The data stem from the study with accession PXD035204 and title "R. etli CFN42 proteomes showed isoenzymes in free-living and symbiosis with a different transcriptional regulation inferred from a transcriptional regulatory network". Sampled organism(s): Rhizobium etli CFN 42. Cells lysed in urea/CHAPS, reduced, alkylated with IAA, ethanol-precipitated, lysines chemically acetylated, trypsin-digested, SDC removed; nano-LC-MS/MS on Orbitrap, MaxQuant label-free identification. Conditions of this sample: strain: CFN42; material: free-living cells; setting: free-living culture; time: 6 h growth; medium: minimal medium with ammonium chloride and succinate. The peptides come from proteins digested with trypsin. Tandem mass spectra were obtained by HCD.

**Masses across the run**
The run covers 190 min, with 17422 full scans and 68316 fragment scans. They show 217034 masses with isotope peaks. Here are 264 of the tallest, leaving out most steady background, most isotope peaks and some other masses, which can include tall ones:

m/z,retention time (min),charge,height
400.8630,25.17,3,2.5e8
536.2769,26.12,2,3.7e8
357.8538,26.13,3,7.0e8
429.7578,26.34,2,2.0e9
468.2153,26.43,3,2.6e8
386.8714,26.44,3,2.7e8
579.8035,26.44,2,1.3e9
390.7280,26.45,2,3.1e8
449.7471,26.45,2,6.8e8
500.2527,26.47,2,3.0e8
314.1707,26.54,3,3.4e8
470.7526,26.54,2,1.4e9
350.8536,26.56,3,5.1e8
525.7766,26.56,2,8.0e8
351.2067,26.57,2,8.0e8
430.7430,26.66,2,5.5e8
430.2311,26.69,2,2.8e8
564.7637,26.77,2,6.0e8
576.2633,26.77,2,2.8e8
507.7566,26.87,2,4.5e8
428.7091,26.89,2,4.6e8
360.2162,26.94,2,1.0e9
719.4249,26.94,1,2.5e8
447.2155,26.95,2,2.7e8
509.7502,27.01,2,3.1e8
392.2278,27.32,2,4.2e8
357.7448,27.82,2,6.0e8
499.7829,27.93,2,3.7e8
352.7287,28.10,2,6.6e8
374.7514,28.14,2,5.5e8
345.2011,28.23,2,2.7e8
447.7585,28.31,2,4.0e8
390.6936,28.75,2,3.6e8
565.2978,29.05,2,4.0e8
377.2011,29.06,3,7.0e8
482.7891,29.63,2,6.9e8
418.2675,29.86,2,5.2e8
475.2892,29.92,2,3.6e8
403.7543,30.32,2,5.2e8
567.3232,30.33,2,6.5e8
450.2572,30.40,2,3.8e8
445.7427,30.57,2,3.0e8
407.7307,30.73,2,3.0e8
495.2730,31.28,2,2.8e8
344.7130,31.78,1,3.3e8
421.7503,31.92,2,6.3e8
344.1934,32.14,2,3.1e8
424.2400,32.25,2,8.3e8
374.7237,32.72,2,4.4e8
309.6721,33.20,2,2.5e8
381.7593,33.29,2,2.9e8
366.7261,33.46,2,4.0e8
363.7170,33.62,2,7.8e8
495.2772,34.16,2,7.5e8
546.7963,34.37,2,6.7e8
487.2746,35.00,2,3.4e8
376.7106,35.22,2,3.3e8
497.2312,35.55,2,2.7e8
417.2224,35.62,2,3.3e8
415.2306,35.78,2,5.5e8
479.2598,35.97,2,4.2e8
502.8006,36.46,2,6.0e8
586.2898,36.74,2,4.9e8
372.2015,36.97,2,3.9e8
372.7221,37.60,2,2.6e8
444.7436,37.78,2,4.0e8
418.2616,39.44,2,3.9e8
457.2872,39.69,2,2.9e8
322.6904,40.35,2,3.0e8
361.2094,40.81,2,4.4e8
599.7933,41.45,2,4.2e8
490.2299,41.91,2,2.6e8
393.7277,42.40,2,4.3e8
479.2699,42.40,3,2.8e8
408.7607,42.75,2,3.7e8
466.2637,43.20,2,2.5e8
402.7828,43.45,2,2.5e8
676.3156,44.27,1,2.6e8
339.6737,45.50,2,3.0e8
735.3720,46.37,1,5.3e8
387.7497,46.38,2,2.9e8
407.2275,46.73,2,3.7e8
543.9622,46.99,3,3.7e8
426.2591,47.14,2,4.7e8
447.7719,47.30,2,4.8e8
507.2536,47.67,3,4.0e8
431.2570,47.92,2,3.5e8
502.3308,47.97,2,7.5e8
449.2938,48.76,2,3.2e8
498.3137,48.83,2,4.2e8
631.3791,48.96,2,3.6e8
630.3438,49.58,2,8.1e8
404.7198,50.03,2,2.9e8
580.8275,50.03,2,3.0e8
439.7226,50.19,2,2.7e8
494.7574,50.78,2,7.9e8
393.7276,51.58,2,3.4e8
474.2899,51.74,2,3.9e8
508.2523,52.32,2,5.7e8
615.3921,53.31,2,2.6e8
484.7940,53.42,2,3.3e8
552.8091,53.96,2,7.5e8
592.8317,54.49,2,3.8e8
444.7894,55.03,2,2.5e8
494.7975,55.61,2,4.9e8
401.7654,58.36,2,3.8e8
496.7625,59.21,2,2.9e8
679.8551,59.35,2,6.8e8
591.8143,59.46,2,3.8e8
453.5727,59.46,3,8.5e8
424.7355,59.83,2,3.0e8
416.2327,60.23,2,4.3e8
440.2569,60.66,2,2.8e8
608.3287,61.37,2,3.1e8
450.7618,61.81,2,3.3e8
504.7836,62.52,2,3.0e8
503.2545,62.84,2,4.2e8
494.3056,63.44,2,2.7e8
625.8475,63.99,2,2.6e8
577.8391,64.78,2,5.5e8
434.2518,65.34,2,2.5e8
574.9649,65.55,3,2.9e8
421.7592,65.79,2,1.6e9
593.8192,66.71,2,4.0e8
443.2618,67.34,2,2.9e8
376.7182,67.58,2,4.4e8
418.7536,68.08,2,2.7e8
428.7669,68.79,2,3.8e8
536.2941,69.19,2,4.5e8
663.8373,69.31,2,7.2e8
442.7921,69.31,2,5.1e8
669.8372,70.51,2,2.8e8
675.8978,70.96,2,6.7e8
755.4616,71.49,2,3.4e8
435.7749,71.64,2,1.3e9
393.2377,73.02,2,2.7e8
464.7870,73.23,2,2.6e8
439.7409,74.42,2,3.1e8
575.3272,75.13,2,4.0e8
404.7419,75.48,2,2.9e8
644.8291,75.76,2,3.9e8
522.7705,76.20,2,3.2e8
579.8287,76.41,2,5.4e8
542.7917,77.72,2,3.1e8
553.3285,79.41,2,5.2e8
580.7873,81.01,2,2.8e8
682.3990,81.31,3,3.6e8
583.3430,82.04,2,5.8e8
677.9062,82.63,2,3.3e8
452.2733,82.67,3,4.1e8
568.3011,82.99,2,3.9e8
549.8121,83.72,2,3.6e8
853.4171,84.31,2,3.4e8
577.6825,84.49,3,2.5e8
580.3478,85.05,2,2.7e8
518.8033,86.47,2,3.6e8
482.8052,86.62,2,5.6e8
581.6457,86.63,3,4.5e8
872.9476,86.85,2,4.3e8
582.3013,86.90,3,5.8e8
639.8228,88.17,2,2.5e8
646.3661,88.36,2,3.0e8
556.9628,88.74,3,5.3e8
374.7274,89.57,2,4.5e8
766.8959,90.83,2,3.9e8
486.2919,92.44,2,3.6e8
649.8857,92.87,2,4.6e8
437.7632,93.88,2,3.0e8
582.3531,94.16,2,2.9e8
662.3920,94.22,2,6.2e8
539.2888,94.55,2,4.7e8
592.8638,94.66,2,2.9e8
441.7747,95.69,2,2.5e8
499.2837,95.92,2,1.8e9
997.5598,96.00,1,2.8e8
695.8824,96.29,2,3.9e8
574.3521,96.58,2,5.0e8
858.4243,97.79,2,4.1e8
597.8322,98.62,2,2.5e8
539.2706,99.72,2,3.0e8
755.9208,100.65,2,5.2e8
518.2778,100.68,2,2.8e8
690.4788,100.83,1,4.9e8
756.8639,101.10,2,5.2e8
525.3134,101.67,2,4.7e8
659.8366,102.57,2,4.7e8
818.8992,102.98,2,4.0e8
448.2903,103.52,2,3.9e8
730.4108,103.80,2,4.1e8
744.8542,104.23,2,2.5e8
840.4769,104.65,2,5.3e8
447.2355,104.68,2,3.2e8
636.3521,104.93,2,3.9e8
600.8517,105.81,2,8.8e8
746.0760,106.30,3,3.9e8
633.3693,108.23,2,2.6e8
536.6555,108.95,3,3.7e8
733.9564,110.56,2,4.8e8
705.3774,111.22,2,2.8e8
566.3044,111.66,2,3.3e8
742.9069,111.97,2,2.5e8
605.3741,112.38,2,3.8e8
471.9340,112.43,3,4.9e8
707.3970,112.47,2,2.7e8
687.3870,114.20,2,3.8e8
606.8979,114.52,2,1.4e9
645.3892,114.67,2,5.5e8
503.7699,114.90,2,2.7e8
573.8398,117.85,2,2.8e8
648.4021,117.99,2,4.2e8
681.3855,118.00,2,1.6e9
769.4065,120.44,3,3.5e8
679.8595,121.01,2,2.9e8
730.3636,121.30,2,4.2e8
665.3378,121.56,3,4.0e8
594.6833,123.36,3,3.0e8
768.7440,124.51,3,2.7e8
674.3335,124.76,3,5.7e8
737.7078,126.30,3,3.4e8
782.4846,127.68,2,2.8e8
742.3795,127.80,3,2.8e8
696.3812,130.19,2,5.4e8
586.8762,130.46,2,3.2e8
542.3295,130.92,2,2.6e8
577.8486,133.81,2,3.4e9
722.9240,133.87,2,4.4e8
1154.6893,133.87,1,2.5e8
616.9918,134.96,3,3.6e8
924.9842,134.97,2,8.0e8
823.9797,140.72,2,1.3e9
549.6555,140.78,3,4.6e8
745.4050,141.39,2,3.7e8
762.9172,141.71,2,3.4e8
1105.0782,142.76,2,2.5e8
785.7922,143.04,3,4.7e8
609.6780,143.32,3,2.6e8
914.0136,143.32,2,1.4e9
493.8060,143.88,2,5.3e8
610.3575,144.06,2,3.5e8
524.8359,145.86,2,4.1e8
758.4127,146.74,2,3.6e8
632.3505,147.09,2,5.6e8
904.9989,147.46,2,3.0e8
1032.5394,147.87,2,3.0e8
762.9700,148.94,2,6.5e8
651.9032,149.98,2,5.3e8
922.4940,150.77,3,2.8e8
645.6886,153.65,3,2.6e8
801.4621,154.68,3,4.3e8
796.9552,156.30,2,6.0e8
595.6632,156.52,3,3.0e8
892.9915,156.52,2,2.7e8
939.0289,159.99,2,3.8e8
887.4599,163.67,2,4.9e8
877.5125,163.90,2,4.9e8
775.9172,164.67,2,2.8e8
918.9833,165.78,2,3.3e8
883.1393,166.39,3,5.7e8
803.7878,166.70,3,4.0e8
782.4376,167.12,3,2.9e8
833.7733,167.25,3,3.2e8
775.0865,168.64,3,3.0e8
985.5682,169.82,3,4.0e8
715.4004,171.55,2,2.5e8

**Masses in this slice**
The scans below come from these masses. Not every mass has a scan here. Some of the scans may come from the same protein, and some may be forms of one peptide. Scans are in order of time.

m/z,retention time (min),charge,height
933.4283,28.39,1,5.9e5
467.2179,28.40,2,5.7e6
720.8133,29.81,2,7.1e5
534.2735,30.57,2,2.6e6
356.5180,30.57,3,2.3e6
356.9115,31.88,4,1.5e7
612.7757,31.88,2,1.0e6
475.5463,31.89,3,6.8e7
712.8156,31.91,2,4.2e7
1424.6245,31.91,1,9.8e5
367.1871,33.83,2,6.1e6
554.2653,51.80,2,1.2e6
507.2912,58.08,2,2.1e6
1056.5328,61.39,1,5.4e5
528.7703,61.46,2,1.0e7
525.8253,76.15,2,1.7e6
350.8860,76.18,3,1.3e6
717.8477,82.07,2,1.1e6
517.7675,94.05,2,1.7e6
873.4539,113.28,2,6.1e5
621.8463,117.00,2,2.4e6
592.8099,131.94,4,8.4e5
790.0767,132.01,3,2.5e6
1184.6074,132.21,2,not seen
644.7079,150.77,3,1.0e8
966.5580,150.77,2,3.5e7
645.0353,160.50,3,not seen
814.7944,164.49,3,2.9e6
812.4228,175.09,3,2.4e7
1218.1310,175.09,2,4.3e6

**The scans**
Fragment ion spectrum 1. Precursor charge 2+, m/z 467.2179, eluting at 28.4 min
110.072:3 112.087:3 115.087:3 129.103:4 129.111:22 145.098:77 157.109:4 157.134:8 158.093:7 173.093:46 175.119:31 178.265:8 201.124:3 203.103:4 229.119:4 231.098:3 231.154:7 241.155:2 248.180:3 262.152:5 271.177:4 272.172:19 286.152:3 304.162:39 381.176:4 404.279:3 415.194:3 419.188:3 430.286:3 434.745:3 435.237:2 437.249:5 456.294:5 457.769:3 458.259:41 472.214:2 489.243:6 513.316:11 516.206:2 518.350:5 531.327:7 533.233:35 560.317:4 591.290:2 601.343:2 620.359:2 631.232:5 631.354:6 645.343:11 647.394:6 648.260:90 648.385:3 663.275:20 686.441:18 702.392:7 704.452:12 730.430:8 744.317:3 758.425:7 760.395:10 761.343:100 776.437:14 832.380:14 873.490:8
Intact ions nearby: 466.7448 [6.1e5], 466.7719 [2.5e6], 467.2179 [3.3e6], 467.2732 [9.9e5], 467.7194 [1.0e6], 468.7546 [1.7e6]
Possible peptides:
- TAIDNDER	high, 99%
Protein: Probable 4-hydroxyphenylacetate 3-monooxygenase small chain protein (RHE_CH02268, Q2K7Y8)
Annotation: R-NH3 immonium = 112.087, a2+ = 145.098, y1-H2O+ = 157.109, y1-NH3+ = 158.093, b2+ = 173.093, y1+ = 175.119, int. ID-CO = 201.124, int. ID = 229.119, y2-H2O+ = 286.152, y2+ = 304.162, y6++ = 381.176, y3+ = 419.188, y4-NH3+ = 516.206, y4+ = 533.233, y5-NH3+ = 631.232, y5+ = 648.260, y6-NH3+ = 744.317, y6+ = 761.343, y7+ = 832.380

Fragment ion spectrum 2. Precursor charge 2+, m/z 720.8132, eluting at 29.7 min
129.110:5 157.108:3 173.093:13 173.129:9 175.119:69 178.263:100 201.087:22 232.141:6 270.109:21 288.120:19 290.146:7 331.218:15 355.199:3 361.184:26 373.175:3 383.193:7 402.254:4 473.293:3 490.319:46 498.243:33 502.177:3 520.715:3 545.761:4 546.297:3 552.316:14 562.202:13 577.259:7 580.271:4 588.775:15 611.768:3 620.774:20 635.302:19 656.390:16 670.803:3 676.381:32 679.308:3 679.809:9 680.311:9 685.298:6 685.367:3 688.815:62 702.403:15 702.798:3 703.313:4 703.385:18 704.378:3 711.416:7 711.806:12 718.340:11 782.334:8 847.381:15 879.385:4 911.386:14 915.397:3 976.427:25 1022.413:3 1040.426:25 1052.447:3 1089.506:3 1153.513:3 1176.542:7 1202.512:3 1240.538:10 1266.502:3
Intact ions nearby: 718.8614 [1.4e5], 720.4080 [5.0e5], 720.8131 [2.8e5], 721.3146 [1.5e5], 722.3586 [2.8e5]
Possible peptides:
- AESIEEM(ox)HHADR	high, 99%
Protein: Bacterioferritin (bfr, Q2K2W2)
Annotation: y1-H2O+ = 157.108, a2+ = 173.093, y1+ = 175.119, b2+ = 201.087, b3-H2O+ = 270.109, b3+ = 288.120, y2+ = 290.146, y3+ = 361.184, b4-H2O+ = 383.193, y4+ = 498.243, y8++ = 520.715, y9++ = 577.259, y10-CH4SO++ = 588.775, y10-H2O++ = 611.768, y10++ = 620.774, y5+ = 635.302, y11++ = 685.298, precursor-CH4SO++ = 688.815, precursor-H2O++ = 711.806, y6-CH4SO+ = 718.340, y6+ = 782.334, y7-CH4SO+ = 847.381, b8-CH4SO+ = 879.385, y7+ = 911.386, y8-CH4SO+ = 976.427, y8-H2O+ = 1022.413, y8+ = 1040.426, y9-CH4SO+ = 1089.506, y9+ = 1153.513, y10-CH4SO+ = 1176.542, b11-CH4SO+ = 1202.512, y10+ = 1240.538, b11+ = 1266.502

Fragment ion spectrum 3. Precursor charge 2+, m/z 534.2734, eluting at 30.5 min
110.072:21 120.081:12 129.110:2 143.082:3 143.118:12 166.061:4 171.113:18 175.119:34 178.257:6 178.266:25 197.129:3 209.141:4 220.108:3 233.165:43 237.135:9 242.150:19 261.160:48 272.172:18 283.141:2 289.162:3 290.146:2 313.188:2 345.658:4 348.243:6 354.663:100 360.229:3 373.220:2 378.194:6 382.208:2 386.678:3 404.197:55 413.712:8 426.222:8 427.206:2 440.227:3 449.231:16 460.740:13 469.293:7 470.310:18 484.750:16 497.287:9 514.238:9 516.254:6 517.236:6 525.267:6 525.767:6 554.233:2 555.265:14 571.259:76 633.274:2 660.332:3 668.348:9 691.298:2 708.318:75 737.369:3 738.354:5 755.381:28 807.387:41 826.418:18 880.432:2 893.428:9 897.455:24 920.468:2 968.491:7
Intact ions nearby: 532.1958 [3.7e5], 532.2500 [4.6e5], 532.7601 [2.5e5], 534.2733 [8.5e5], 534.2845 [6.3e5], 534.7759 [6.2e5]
Possible peptides:
- FLVHGSHDR	high, 99%
Protein: Ribosomal protein L11 methyltransferase (prmA, Q2K6E0)
Annotation: H immonium = 110.072, F immonium = 120.081, y1+ = 175.119, int. VH-CO = 209.141, a2+ = 233.165, int. VH = 237.135, b2+ = 261.160, y2+ = 290.146, y6-H2O++ = 345.658, y6++ = 354.663, b3+ = 360.229, y7++ = 404.197, y3+ = 427.206, y8++ = 460.740, a4+ = 469.293, b4+ = 497.287, y4+ = 514.238, precursor-H2O++ = 525.267, precursor-H2O++ 13C = 525.767, y5-NH3+ = 554.233, y5+ = 571.259, y6-NH3+ = 691.298, y6+ = 708.318, y7+ = 807.387, b8+ = 893.428, y8+ = 920.468

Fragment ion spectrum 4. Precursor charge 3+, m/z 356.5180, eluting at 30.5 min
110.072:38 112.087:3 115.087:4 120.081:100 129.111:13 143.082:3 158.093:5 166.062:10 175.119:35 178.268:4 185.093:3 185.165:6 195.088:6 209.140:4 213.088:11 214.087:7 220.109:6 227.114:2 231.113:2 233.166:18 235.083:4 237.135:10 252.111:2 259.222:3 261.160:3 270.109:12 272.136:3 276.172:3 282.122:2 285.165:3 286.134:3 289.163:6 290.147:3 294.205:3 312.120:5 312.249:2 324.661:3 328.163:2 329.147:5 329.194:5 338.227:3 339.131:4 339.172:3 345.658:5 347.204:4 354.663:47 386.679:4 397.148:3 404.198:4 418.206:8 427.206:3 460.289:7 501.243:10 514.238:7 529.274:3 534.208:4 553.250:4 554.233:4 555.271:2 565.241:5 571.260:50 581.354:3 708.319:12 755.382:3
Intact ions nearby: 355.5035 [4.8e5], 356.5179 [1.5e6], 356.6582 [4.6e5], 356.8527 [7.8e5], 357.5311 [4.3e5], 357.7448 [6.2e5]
The same neutral mass as scan 3, in a different charge state and at about the same time. Shared peaks include that scan's y1+, y2+, y3+, y4+, y5+, y6+, y6++ and y7++.
Possible peptides:
- FLVHGSHDR	high, 99%
Protein: Ribosomal protein L11 methyltransferase (prmA, Q2K6E0)
Annotation: H immonium = 110.072, R-NH3 immonium = 112.087, F immonium = 120.081, y1-NH3+ = 158.093, y1+ = 175.119, int. HG = 195.088, int. VH-CO = 209.140, a2+ = 233.166, int. VH = 237.135, b2+ = 261.160, y2-H2O+ = 272.136, int. HGS = 282.122, y5++ = 286.134, y2+ = 290.147, y6-H2O++ = 345.658, y6++ = 354.663, int. GSHD = 397.148, y7++ = 404.198, y3+ = 427.206, y4+ = 514.238, y5-H2O+ = 553.250, y5-NH3+ = 554.233, y5+ = 571.260, y6+ = 708.319

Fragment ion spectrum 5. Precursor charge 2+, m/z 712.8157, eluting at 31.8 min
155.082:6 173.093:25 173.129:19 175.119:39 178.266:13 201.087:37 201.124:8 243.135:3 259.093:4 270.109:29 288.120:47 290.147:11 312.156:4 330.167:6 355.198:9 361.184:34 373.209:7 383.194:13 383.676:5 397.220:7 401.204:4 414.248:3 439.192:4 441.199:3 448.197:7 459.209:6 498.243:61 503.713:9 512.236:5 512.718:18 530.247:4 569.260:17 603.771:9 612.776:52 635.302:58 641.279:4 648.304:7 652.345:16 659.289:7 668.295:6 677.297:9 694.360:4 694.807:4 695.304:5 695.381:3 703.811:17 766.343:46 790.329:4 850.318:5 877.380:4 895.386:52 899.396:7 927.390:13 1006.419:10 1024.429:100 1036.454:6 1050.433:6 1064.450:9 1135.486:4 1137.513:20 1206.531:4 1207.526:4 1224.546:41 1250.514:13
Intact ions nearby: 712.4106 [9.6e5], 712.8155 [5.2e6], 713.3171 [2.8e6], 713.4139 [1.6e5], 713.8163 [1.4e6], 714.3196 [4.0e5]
Against scan 2, this peptide measures about 16.00 Da lighter. The peaks in common include that scan's b2+, b3+, y1+, y2+, y3+, y4+ and y5+. Moved by the same mass, divided by the ion's charge: scan 2's b11+ to 1250.514, y6+ to 766.343, y7+ to 895.386, y8+ to 1024.429, y8++ to 512.718.
Possible peptides:
- AESIEEMHHADR	high, 99%
Protein: Bacterioferritin (bfr, Q2K2W2)
Annotation: a2+ = 173.093, int. SI-CO = 173.129, y1+ = 175.119, b2+ = 201.087, int. SI = 201.124, int. IE = 243.135, int. EE = 259.093, b3-H2O+ = 270.109, b3+ = 288.120, y2+ = 290.147, int. ESI-H2O = 312.156, int. ESI = 330.167, y3+ = 361.184, a4+ = 373.209, b4-H2O+ = 383.194, y6++ = 383.676, b4+ = 401.204, y7-H2O++ = 439.192, y7++ = 448.197, int. ESIE = 459.209, y4+ = 498.243, y8-H2O++ = 503.713, b5-H2O+ = 512.236, y8++ = 512.718, b5+ = 530.247, y9++ = 569.260, y10-H2O++ = 603.771, y10++ = 612.776, y5+ = 635.302, b6-H2O+ = 641.279, b6+ = 659.289, y11-H2O++ = 668.295, y11++ = 677.297, precursor-H2O++ = 703.811, y6+ = 766.343, b7+ = 790.329, y7-H2O+ = 877.380, y7+ = 895.386, a8+ = 899.396, b8+ = 927.390, y8-H2O+ = 1006.419, y8+ = 1024.429, a9+ = 1036.454, b9+ = 1064.450, b10+ = 1135.486, y9+ = 1137.513, y10-H2O+ = 1206.531, y10-NH3+ = 1207.526, y10+ = 1224.546, b11+ = 1250.514

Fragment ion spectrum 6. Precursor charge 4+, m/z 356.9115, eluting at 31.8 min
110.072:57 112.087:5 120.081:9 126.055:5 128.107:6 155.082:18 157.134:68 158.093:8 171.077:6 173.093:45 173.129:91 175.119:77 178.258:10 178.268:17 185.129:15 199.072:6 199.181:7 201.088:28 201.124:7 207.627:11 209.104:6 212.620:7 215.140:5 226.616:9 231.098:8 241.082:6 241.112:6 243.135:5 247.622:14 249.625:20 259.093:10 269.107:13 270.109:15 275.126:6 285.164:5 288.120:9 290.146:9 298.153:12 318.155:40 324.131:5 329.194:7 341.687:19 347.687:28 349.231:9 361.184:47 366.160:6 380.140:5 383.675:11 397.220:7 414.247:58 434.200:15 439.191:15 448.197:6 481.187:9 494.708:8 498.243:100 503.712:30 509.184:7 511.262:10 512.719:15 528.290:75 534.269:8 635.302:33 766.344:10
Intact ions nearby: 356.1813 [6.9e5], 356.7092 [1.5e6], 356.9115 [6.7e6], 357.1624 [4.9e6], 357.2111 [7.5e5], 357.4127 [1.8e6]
Same neutral mass as scan 5, in a different charge state and at about the same time. Shared peaks include scan 5's y2+, y3+, y4+, y5+, y6+, y6++, y7++ and y8++.
Possible peptides:
- AESIEEMHHADR	high, 99%
Protein: Bacterioferritin (bfr, Q2K2W2)
Annotation: H immonium = 110.072, R-NH3 immonium = 112.087, y1-NH3+ = 158.093, a2+ = 173.093, int. SI-CO = 173.129, y1+ = 175.119, b2+ = 201.088, int. SI = 201.124, int. HA = 209.104, int. IE-CO = 215.140, int. EE-CO = 231.098, int. EE-H2O = 241.082, y4-NH3++ = 241.112, int. IE = 243.135, y4++ = 249.625, int. EE = 259.093, int. MH = 269.107, b3-H2O+ = 270.109, int. HH = 275.126, b3+ = 288.120, y2+ = 290.146, y5++ = 318.155, int. HAD = 324.131, y3+ = 361.184, y6++ = 383.675, y7-H2O++ = 439.191, y7++ = 448.197, y4+ = 498.243, y8-H2O++ = 503.712, y8++ = 512.719, y5+ = 635.302, y6+ = 766.344

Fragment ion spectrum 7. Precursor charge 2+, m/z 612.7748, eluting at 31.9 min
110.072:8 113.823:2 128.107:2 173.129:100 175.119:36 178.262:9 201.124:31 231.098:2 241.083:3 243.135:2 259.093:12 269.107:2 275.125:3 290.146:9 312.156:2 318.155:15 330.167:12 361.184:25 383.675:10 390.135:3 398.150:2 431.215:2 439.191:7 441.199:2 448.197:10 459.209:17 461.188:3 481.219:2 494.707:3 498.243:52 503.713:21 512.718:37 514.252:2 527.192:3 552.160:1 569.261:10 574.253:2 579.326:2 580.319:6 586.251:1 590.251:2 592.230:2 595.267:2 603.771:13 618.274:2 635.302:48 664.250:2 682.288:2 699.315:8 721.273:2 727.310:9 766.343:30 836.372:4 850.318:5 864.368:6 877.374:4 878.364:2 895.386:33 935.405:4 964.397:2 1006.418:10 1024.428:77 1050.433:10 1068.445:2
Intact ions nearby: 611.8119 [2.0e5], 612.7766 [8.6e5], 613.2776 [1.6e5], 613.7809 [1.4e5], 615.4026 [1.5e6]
Relative to scan 5, this peptide measures about 200.08 Da lighter. The two peak together, so the shorter may have broken off the longer in the ion source. Shared peaks include that scan's y5+, y6+, y6++, y7+, y7++, y8+, y8++ and y9++. Shifted by that mass: scan 5's b4+ to 201.124 (b2+ here), b5+ to 330.167 (b3+ here), b6+ to 459.209 (b4+ here), b7+ to 590.251 (b5+ here), b8+ to 727.310 (b6+ here).
Possible peptides:
- SIEEMHHADR	high, 99%
Protein: Bacterioferritin (bfr, Q2K2W2)
Annotation: H immonium = 110.072, a2+ = 173.129, y1+ = 175.119, b2+ = 201.124, int. EE-CO = 231.098, int. EE-H2O = 241.083, int. IE = 243.135, int. EE = 259.093, int. MH = 269.107, int. HH = 275.125, y2+ = 290.146, b3-H2O+ = 312.156, y5++ = 318.155, b3+ = 330.167, y3+ = 361.184, y6++ = 383.675, int. EEM = 390.135, int. EMH = 398.150, a4+ = 431.215, y7-H2O++ = 439.191, b4-H2O+ = 441.199, y7++ = 448.197, b4+ = 459.209, int. HHAD = 461.188, y4-NH3+ = 481.219, y4+ = 498.243, y8-H2O++ = 503.713, y8++ = 512.718, int. EEMH = 527.192, y9++ = 569.261, b5+ = 590.251, precursor-H2O++ = 603.771, y5-NH3+ = 618.274, y5+ = 635.302, a6+ = 699.315, b6+ = 727.310, y6+ = 766.343, a7+ = 836.372, b7+ = 864.368, y7-H2O+ = 877.374, y7-NH3+ = 878.364, y7+ = 895.386, b8+ = 935.405, y8-H2O+ = 1006.418, y8+ = 1024.428, b9+ = 1050.433

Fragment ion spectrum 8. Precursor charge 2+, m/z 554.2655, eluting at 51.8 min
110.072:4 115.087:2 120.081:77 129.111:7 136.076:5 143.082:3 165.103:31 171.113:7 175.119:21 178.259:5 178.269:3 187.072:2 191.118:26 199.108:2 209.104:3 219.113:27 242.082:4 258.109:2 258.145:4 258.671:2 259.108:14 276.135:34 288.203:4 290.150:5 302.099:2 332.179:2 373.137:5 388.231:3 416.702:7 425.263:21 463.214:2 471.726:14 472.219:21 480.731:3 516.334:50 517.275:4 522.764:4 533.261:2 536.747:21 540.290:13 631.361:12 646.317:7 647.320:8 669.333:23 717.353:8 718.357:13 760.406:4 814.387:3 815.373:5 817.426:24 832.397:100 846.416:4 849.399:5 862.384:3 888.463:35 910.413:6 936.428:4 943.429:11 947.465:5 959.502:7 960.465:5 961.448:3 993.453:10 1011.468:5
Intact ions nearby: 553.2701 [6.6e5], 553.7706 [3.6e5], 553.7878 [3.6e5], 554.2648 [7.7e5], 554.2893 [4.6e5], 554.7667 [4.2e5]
Possible peptides:
- FQYEDHIR	high, 99%
Protein: Hypothetical conserved protein (RHE_CH02331, Q2K7S5)
Annotation: H immonium = 110.072, F immonium = 120.081, Y immonium = 136.076, y1+ = 175.119, b2-NH3+ = 259.108, b2+ = 276.135, y2+ = 288.203, y6++ = 416.702, y3+ = 425.263, y7-H2O++ = 471.726, y7-NH3++ = 472.219, y7++ = 480.731, y4+ = 540.290, y5+ = 669.333, y6-H2O+ = 814.387, y6-NH3+ = 815.373, y6+ = 832.397, y7-NH3+ = 943.429
Another precursor seems to contribute: LGSMAEEAAAR (2+, m/z 553.27): b2+ = 171.113, b3+ = 258.145, y4+ = 388.231, y5+ = 517.275, y6+ = 646.317, y7+ = 717.353

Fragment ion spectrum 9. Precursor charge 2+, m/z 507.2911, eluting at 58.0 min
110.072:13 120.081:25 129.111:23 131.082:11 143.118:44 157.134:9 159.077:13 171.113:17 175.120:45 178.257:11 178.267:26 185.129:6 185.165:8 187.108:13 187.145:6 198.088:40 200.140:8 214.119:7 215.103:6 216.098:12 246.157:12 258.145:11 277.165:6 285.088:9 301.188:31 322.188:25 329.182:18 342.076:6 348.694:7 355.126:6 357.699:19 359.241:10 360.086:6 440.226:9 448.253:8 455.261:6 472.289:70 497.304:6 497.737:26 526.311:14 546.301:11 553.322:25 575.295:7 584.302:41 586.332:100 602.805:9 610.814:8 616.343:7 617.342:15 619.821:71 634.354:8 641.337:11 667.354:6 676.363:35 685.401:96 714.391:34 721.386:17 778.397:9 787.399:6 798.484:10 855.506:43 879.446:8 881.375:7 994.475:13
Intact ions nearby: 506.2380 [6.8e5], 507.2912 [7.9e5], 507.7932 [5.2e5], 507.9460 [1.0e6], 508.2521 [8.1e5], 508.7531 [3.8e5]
Possible peptides:
- ASGLVNPTVR	high, 99%
Protein: Hypothetical conserved protein (RHE_CH02331, Q2K7S5)
Annotation: a2+ = 131.082, b2+ = 159.077, y1+ = 175.120, b3-H2O+ = 198.088, b3+ = 216.098, int. SGL = 258.145, a4+ = 301.188, b4+ = 329.182, y4-NH3+ = 455.261, y4+ = 472.289, y5+ = 586.332, y6+ = 685.401, y7+ = 798.484, y8+ = 855.506

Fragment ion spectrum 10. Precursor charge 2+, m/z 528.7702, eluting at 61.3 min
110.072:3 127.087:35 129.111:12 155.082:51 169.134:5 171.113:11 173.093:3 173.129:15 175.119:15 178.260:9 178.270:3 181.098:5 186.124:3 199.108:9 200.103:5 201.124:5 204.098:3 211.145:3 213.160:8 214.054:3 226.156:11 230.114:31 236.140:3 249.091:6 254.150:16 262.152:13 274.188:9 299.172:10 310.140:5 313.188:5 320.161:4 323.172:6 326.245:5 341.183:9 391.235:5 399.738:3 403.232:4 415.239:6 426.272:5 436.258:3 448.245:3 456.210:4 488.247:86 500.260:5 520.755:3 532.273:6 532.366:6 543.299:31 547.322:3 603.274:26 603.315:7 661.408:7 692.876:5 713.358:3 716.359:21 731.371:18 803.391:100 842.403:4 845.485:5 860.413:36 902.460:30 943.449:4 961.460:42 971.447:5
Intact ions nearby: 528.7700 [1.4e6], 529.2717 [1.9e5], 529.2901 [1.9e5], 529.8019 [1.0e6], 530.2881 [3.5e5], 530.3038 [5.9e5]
Possible peptides:
- GPVSIDPESR	high, 99%
Protein: Branched-chain amino acid ABC transporter, substrate-binding protein (RHE_CH03445, Q2K4N4)
Annotation: a2+ = 127.087, b2+ = 155.082, int. SI-CO = 173.129, y1+ = 175.119, int. SI = 201.124, a3+ = 226.156, b3-H2O+ = 236.140, b3+ = 254.150, y2+ = 262.152, a4+ = 313.188, b4-H2O+ = 323.172, b4+ = 341.183, b5-H2O+ = 436.258, y4+ = 488.247, y9++ = 500.260, y5+ = 603.274, y6+ = 716.359, y7+ = 803.391, y8+ = 902.460

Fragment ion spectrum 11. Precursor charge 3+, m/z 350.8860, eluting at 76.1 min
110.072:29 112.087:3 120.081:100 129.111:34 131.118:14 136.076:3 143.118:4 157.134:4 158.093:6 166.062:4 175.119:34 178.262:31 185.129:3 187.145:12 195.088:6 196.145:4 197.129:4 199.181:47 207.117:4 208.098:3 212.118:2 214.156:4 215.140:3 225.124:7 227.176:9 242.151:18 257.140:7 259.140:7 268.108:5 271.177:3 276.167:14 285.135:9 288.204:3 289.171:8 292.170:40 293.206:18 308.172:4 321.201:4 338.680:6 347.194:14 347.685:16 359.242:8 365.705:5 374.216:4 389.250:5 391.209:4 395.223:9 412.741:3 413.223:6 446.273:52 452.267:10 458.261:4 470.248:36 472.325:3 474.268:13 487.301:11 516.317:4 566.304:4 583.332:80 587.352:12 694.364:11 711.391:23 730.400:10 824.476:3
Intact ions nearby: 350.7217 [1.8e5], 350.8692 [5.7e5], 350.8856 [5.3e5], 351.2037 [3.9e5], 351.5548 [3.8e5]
Possible peptides:
- LLLQLGHTR	high, 99%
Protein: Transcriptional regulator protein, LacI family (aglR, Q2KCC5)
Annotation: H immonium = 110.072, R-NH3 immonium = 112.087, y1-NH3+ = 158.093, y1+ = 175.119, int. GH = 195.088, a2+ = 199.181, y3++ = 207.117, int. LQ-CO = 214.156, b2+ = 227.176, int. LQ = 242.151, y2-NH3+ = 259.140, y2+ = 276.167, y5++ = 292.170, int. LGH = 308.172, y6-H2O++ = 347.194, y6-NH3++ = 347.685, y7++ = 412.741, y3+ = 413.223, y4+ = 470.248, y5-NH3+ = 566.304, y5+ = 583.332, y6-NH3+ = 694.364, y6+ = 711.391, y7+ = 824.476

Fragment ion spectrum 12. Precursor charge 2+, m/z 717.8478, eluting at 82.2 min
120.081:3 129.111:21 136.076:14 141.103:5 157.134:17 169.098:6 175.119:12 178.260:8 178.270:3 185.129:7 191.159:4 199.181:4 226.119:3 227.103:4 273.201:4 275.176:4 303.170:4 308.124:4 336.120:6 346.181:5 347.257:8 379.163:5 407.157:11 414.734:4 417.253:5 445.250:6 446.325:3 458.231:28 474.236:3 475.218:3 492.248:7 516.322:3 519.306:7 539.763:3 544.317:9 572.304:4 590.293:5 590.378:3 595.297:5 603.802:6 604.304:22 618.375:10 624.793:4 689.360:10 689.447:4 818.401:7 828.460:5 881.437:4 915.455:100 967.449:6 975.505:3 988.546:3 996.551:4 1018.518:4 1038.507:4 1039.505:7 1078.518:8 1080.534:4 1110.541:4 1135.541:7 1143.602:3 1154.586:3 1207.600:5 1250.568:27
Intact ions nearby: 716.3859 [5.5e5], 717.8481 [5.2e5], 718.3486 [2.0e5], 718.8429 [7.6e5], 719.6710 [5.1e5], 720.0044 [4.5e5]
Possible peptides:
- ALN(deam)GYPEVNEATR	high, 99%
Protein: Transcriptional regulator protein, LacI family (aglR, Q2KCC5)
Annotation: Y immonium = 136.076, a2+ = 157.134, y1+ = 175.119, b2+ = 185.129, int. PE = 227.103, int. N(deam)GY = 336.120, y8++ = 458.231, y9++ = 539.763, y5+ = 590.293, y6+ = 689.360, y7+ = 818.401, y8+ = 915.455, y9+ = 1078.518, y10+ = 1135.541, y11+ = 1250.568

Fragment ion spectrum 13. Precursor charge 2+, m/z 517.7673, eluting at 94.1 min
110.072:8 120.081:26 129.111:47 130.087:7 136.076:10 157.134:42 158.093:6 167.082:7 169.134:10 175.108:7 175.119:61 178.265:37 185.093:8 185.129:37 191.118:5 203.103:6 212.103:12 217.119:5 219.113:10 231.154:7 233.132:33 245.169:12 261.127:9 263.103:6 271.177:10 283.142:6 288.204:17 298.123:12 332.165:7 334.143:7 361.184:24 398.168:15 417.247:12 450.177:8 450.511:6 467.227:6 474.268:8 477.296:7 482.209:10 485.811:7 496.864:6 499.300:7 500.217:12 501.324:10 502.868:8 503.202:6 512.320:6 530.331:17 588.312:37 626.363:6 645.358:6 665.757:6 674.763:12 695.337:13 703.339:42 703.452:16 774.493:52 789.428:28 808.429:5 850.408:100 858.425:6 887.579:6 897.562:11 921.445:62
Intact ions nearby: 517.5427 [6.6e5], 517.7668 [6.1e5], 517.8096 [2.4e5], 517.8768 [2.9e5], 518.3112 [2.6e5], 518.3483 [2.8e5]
Possible peptides:
- IAFDNLADR	high, 99%
Protein: Hypothetical conserved protein (RHE_CH02331, Q2K7S5)
Annotation: F immonium = 120.081, a2+ = 157.134, y1-NH3+ = 158.093, y1+ = 175.119, b2+ = 185.129, int. AF-CO = 191.118, int. AF = 219.113, int. FD = 263.103, int. AFD = 334.143, y3+ = 361.184, y4+ = 474.268, y5+ = 588.312, y6+ = 703.339, y7+ = 850.408, y8+ = 921.445

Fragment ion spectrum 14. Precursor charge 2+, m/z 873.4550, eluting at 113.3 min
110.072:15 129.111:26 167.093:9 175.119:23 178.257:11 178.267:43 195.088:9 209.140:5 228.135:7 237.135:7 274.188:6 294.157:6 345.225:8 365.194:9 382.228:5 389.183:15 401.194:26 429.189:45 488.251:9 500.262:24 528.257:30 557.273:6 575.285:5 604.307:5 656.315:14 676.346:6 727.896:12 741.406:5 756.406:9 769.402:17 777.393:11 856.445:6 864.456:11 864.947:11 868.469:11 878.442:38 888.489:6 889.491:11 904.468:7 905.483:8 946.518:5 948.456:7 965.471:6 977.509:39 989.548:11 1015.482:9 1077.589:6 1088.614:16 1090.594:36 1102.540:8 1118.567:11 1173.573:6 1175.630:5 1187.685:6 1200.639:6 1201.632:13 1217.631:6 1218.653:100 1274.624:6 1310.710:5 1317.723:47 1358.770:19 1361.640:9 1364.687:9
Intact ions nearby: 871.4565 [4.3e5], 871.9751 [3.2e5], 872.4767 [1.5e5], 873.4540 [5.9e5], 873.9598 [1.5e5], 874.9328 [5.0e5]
Possible peptides:
- YAGHVQLVTTAMEGLR	high, 99%
Protein: Probable 4-hydroxyphenylacetate 3-monooxygenase small chain protein (RHE_CH02268, Q2K7Y8)
Annotation: H immonium = 110.072, int. GH-CO = 167.093, y1+ = 175.119, int. GH = 195.088, int. HV-CO = 209.140, int. VQ = 228.135, int. HV = 237.135, int. GHV = 294.157, y3+ = 345.225, int. HVQ = 365.194, a4+ = 401.194, b4+ = 429.189, a5+ = 500.262, b5+ = 528.257, b6+ = 656.315, y6+ = 676.346, y13++ = 727.896, a7+ = 741.406, y14++ = 756.406, b7+ = 769.402, y7+ = 777.393, precursor-H2O++ = 864.456, precursor-NH3++ = 864.947, b8+ = 868.469, y8+ = 878.442, y9+ = 977.509, y10+ = 1090.594, y11-H2O+ = 1200.639, y11-NH3+ = 1201.632, y11+ = 1218.653, y12+ = 1317.723

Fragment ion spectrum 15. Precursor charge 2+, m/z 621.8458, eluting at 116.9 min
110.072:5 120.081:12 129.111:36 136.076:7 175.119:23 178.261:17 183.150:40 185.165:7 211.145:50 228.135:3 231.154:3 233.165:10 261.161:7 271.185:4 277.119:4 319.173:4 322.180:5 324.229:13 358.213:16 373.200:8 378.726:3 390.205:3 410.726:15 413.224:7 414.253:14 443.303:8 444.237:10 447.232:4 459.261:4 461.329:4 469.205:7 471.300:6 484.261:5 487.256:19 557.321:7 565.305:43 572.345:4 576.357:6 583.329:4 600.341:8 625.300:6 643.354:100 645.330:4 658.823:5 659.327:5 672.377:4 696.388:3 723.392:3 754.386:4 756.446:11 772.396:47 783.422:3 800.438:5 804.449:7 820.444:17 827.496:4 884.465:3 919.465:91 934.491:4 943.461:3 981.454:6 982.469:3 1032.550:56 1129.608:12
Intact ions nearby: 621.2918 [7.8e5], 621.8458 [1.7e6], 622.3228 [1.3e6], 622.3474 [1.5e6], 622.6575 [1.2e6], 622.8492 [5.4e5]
Possible peptides:
- LPLFEPVQSGR	high, 99%
Protein: Hypothetical conserved protein (RHE_CH02331, Q2K7S5)
Annotation: F immonium = 120.081, y1+ = 175.119, a2+ = 183.150, b2+ = 211.145, int. VQ = 228.135, int. LF-CO = 233.165, int. LF = 261.161, int. FE = 277.119, y3+ = 319.173, y6++ = 322.180, b3+ = 324.229, int. PLF = 358.213, int. LFE = 390.205, a4+ = 443.303, y4+ = 447.232, b4+ = 471.300, int. PLFE = 487.256, y10++ = 565.305, a5+ = 572.345, b5+ = 600.341, y6+ = 643.354, y7-H2O+ = 754.386, y7+ = 772.396, y8+ = 919.465, y9+ = 1032.550, y10+ = 1129.608

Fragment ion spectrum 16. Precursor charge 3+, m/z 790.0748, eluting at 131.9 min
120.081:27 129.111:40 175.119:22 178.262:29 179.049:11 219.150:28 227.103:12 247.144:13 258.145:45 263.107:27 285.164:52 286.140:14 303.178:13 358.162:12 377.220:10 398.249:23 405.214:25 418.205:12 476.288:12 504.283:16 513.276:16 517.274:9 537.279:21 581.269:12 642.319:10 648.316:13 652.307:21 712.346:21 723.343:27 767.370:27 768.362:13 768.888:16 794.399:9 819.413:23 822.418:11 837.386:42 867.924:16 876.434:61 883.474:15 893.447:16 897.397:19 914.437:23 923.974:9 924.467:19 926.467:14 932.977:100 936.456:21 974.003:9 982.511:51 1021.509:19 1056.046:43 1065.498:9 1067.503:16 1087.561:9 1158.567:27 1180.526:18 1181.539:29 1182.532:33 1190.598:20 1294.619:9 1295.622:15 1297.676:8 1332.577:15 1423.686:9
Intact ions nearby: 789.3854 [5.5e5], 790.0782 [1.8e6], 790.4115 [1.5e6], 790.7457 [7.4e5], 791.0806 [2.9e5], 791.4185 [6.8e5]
Possible peptides:
- SGIFVLNTLGAHHQAVADAFSGR	high, 99%
Protein: Probable 4-hydroxyphenylacetate 3-monooxygenase small chain protein (RHE_CH02268, Q2K7Y8)
Annotation: F immonium = 120.081, y1+ = 175.119, int. FV-CO = 219.150, int. FV = 247.144, b3+ = 258.145, int. VAD = 286.140, a4+ = 377.220, b4+ = 405.214, a5+ = 476.288, b5+ = 504.283, y5+ = 537.279, y12++ = 648.316, y6+ = 652.307, y14++ = 712.346, y7+ = 723.343, y15++ = 768.888, y16++ = 819.413, y8+ = 822.418, y17-NH3++ = 867.924, y17++ = 876.434, y9+ = 893.447, y18-H2O++ = 923.974, y18-NH3++ = 924.467, y18++ = 932.977, y19-NH3++ = 974.003, y19++ = 982.511, y10+ = 1021.509, y20++ = 1056.046, y11+ = 1158.567, y12+ = 1295.622, y14+ = 1423.686

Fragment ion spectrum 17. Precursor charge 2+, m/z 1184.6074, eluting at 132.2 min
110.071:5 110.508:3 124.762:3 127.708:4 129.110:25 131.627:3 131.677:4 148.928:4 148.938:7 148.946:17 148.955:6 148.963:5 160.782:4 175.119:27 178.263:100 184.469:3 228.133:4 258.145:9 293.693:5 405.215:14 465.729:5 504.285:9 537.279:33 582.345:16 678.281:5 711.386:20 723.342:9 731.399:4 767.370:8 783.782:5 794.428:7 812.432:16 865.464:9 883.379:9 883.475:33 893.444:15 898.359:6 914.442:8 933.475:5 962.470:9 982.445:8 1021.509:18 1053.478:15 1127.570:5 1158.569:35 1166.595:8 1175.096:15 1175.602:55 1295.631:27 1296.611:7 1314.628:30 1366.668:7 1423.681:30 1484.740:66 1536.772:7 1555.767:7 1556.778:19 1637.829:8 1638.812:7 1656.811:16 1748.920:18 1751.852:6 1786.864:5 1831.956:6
The same neutral mass as scan 16, at another charge and at about the same time. The peaks in common include scan 16's y1+, y5+, y7+, y9+, y10+, y11+, y12+ and y14+.
Possible peptides:
- SGIFVLNTLGAHHQAVADAFSGR	high, 99%
Protein: Probable 4-hydroxyphenylacetate 3-monooxygenase small chain protein (RHE_CH02268, Q2K7Y8)
Annotation: H immonium = 110.071, y1+ = 175.119, b3+ = 258.145, b4+ = 405.215, b5+ = 504.285, y5+ = 537.279, y7+ = 723.342, b7+ = 731.399, y9+ = 893.444, y10+ = 1021.509, y11+ = 1158.569, precursor-H2O++ = 1175.602, y12+ = 1295.631, y13+ = 1366.668, y14+ = 1423.681, y15+ = 1536.772, y16+ = 1637.829, y17+ = 1751.852, b18+ = 1831.956

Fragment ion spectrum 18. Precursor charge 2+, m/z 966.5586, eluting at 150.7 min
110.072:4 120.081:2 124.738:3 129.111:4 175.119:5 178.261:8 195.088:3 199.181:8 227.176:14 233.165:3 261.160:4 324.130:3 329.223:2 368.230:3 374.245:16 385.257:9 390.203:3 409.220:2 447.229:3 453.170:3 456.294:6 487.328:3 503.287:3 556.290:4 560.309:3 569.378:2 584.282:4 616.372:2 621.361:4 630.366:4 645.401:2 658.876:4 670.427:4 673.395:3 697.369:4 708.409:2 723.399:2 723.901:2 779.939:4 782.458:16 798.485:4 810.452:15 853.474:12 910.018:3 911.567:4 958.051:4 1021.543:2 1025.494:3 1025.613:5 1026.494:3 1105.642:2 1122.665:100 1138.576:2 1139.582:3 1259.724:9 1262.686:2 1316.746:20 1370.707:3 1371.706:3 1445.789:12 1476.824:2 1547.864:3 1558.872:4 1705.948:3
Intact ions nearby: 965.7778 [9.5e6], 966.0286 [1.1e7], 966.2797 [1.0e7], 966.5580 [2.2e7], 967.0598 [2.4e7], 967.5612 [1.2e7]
Possible peptides:
- IIFLEGHPNLQTLAPLR	high, 99%
Protein: Bacterioferritin (bfr, Q2K2W2)
Annotation: H immonium = 110.072, F immonium = 120.081, y1+ = 175.119, int. GH = 195.088, a2+ = 199.181, b2+ = 227.176, int. IF-CO = 233.165, int. IF = 261.160, int. EGH = 324.130, y3-NH3+ = 368.230, b3+ = 374.245, y3+ = 385.257, int. FLE = 390.203, y4+ = 456.294, b4+ = 487.328, int. IFLE = 503.287, y5+ = 569.378, b5+ = 616.372, y11-H2O++ = 621.361, y11++ = 630.366, a6+ = 645.401, y12++ = 658.876, y6+ = 670.427, b6+ = 673.395, y13++ = 723.399, y13++ 13C = 723.901, y14++ = 779.939, a7+ = 782.458, y7+ = 798.485, b7+ = 810.452, y15++ = 853.474, y16++ = 910.018, y8+ = 911.567, precursor-NH3++ = 958.051, b9+ = 1021.543, y9+ = 1025.613, y10-NH3+ = 1105.642, y10+ = 1122.665, y11+ = 1259.724, b11+ = 1262.686, y12+ = 1316.746, y13+ = 1445.789, b13+ = 1476.824, b14+ = 1547.864, y14+ = 1558.872, y15+ = 1705.948

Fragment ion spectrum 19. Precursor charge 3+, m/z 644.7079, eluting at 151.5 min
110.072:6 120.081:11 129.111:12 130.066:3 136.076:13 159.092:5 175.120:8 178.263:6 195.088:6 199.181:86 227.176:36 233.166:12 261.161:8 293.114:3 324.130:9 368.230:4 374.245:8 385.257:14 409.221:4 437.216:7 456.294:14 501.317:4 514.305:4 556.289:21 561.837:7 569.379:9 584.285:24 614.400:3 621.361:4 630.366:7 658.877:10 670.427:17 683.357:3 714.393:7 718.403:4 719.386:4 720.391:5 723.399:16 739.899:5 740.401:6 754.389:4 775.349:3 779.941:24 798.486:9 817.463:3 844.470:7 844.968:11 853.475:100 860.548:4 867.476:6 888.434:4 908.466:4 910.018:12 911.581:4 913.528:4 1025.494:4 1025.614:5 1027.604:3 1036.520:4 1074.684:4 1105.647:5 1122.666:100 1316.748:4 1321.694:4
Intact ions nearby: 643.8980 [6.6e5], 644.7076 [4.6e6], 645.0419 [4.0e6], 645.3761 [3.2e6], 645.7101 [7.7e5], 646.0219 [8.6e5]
The same neutral mass as scan 18, in a different charge state. The peaks in common include scan 18's y10+, y11++, y12+, y12++, y13++, y14++, y15++ and y16++.
Possible peptides:
- IIFLEGHPNLQTLAPLR	high, 99%
Protein: Bacterioferritin (bfr, Q2K2W2)
Annotation: H immonium = 110.072, F immonium = 120.081, y1+ = 175.120, int. GH = 195.088, a2+ = 199.181, b2+ = 227.176, int. IF-CO = 233.166, int. IF = 261.161, int. EGH = 324.130, y3-NH3+ = 368.230, b3+ = 374.245, y3+ = 385.257, int. LEGH = 437.216, y4+ = 456.294, y10++ = 561.837, y5+ = 569.379, y11-H2O++ = 621.361, y11++ = 630.366, y12++ = 658.877, y6+ = 670.427, y13-H2O++ = 714.393, y13++ = 723.399, y14++ = 779.941, y7+ = 798.486, y15-H2O++ = 844.470, y15-NH3++ = 844.968, y15++ = 853.475, y16++ = 910.018, y9+ = 1025.614, y10-NH3+ = 1105.647, y10+ = 1122.666, y12+ = 1316.748

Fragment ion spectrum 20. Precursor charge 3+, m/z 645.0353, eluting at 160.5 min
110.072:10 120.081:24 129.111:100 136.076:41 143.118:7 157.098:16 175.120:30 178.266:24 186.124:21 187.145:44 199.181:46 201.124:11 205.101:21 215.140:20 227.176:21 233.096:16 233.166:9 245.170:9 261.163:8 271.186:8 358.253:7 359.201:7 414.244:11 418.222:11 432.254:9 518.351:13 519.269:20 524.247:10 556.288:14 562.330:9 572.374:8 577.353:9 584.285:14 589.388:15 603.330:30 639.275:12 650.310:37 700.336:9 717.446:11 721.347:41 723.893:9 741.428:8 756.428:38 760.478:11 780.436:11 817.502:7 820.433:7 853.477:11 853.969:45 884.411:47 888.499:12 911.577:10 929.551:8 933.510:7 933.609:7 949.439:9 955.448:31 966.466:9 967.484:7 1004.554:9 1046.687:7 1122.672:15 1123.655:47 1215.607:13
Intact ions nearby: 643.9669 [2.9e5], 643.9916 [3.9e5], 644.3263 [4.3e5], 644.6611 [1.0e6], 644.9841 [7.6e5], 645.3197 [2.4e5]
Relative to scan 18, the neutral mass is about 0.98 Da heavier. The peaks in common include that scan's b2+, y1+ and y8+. Shifted by that mass, divided by the ion's charge: that scan's y10+ to 1123.655, y13++ to 723.893, y14++ to 780.436, y15++ to 853.969.
Possible peptides:
- IIFLEGHPN(deam)LQTLAPLR	low, 60%
- anything else	low, 40%
Protein: Bacterioferritin (bfr, Q2K2W2), if the peptide is right
Annotation: H immonium = 110.072, F immonium = 120.081, y1+ = 175.120, a2+ = 199.181, b2+ = 227.176, y10++ = 562.330, y13++ = 723.893, y14++ = 780.436, y15++ = 853.969, y8+ = 911.577, y10+ = 1123.655

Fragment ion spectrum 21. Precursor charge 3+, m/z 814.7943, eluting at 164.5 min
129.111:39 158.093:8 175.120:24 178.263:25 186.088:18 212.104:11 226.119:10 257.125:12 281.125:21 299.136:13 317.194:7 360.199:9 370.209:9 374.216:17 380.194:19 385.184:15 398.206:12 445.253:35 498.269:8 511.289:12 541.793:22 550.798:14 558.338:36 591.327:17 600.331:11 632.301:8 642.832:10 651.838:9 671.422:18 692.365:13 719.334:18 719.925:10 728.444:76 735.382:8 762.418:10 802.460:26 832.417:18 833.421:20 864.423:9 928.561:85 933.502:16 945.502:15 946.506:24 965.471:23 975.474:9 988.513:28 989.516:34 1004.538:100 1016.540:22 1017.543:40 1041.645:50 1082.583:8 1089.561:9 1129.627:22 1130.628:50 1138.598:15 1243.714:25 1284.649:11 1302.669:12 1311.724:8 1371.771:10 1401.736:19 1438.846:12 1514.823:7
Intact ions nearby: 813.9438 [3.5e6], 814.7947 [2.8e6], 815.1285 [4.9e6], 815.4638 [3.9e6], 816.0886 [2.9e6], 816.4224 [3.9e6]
Possible peptides:
- MAPQLAAHLAPGGSVILSGILAAQR	fairly high, 90%
Protein: Ribosomal protein L11 methyltransferase (prmA, Q2K6E0)
Annotation: y1-NH3+ = 158.093, y1+ = 175.120, int. PGG = 212.104, int. PQ = 226.119, int. PGGS = 299.136, y3+ = 374.216, int. PGGSV = 398.206, y4+ = 445.253, int. PGGSVI = 511.289, y5+ = 558.338, b14-H2O++ = 642.832, b14++ = 651.838, y6+ = 671.422, b15-H2O++ = 692.365, y15++ = 719.925, y7+ = 728.444, y9+ = 928.561, b9+ = 933.502, b10+ = 1004.538, y10+ = 1041.645, b14-H2O+ = 1284.649, b14+ = 1302.669, b15+ = 1401.736, y15+ = 1438.846, b16+ = 1514.823

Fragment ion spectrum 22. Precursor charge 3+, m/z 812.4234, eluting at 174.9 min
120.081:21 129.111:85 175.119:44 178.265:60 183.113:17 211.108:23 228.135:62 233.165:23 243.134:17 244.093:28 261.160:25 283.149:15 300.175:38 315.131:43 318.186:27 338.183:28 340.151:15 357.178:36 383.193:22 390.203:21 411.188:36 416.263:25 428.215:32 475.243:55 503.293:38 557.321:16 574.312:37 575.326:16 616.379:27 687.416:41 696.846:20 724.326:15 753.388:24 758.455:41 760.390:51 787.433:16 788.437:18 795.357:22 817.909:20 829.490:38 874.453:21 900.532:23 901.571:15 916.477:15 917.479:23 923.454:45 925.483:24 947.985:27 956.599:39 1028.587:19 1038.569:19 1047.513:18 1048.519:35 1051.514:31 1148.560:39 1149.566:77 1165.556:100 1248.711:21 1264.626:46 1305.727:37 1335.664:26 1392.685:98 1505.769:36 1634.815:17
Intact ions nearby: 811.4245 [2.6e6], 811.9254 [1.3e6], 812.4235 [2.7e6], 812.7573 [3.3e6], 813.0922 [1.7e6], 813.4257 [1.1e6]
Possible peptides:
- LNEALFLELGAVNQYWVHYR	high, 99%
Protein: Bacterioferritin (bfr, Q2K2W2)
Annotation: F immonium = 120.081, y1+ = 175.119, b2-NH3+ = 211.108, b2+ = 228.135, int. LF-CO = 233.165, int. LE = 243.134, int. NE = 244.093, int. LF = 261.160, int. NEA = 315.131, y2+ = 338.183, b3-NH3+ = 340.151, b3+ = 357.178, int. FLE = 390.203, b4-NH3+ = 411.188, b4+ = 428.215, y3+ = 475.243, y4+ = 574.312, y11++ = 696.846, y12++ = 753.388, y5+ = 760.390, y13++ = 817.909, y14++ = 874.453, y6+ = 923.454, y15++ = 947.985, y7+ = 1051.514, y8+ = 1165.556, y9+ = 1264.626, y10+ = 1335.664, y11+ = 1392.685, y12+ = 1505.769, y13+ = 1634.815

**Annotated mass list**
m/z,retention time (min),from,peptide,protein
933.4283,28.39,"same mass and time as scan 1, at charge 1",TAIDNDER,Probable 4-hydroxyphenylacetate 3-monooxygenase small chain protein (Q2K7Y8)
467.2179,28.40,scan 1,TAIDNDER,Probable 4-hydroxyphenylacetate 3-monooxygenase small chain protein (Q2K7Y8)
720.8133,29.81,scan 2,AESIEEM(ox)HHADR,bfr
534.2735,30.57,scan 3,FLVHGSHDR,prmA
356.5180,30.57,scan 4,FLVHGSHDR,prmA
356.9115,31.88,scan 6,AESIEEMHHADR,bfr
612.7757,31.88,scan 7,SIEEMHHADR,bfr
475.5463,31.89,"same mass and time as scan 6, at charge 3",AESIEEMHHADR,bfr
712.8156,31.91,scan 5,AESIEEMHHADR,bfr
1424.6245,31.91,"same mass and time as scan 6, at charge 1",AESIEEMHHADR,bfr
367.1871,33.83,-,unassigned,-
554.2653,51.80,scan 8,FQYEDHIR,Hypothetical conserved protein (Q2K7S5)
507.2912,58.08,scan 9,ASGLVNPTVR,Hypothetical conserved protein (Q2K7S5)
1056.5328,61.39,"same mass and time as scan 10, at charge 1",GPVSIDPESR,"Branched-chain amino acid ABC transporter, substrate-binding protein (Q2K4N4)"
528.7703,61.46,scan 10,GPVSIDPESR,"Branched-chain amino acid ABC transporter, substrate-binding protein (Q2K4N4)"
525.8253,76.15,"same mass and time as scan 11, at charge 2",LLLQLGHTR,aglR
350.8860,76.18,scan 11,LLLQLGHTR,aglR
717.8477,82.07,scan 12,ALN(deam)GYPEVNEATR,aglR
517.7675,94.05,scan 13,IAFDNLADR,Hypothetical conserved protein (Q2K7S5)
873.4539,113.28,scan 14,YAGHVQLVTTAMEGLR,Probable 4-hydroxyphenylacetate 3-monooxygenase small chain protein (Q2K7Y8)
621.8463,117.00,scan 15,LPLFEPVQSGR,Hypothetical conserved protein (Q2K7S5)
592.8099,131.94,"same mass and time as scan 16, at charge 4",SGIFVLNTLGAHHQAVADAFSGR,Probable 4-hydroxyphenylacetate 3-monooxygenase small chain protein (Q2K7Y8)
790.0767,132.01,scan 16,SGIFVLNTLGAHHQAVADAFSGR,Probable 4-hydroxyphenylacetate 3-monooxygenase small chain protein (Q2K7Y8)
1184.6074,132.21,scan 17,SGIFVLNTLGAHHQAVADAFSGR,Probable 4-hydroxyphenylacetate 3-monooxygenase small chain protein (Q2K7Y8)
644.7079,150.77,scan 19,IIFLEGHPNLQTLAPLR,bfr
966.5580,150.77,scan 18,IIFLEGHPNLQTLAPLR,bfr
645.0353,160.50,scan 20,IIFLEGHPN(deam)LQTLAPLR (uncertain),"bfr, if the peptide is right"
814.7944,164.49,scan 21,MAPQLAAHLAPGGSVILSGILAAQR,prmA
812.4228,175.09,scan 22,LNEALFLELGAVNQYWVHYR,bfr
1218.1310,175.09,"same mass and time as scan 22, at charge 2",LNEALFLELGAVNQYWVHYR,bfr

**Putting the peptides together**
- Scans 1, 14, 16 and 17: 3 peptides of Probable 4-hydroxyphenylacetate 3-monooxygenase small chain protein (RHE_CH02268, Q2K7Y8). These scans cover residues 48-63 and 98-128 of its 193 residues.
- Scans 2, 5, 6, 7, 18, 19 and 22: 4 peptides of Bacterioferritin (bfr, Q2K2W2). These scans cover residues 19-38, 54-65 and 70-86 of its 169 residues. Scan 20 may belong here too.
- Scans 3, 4 and 21: 2 peptides of Ribosomal protein L11 methyltransferase (prmA, Q2K6E0). These scans cover residues 102-110 and 237-261 of its 292 residues.
- Scans 8, 9, 13 and 15: 4 peptides of Hypothetical conserved protein (RHE_CH02331, Q2K7S5). These scans cover residues 14-32, 60-70 and 87-94 of its 490 residues.
- Scans 11 and 12: 2 peptides of Transcriptional regulator protein, LacI family (aglR, Q2KCC5). These scans cover residues 20-32 and 173-181 of its 342 residues.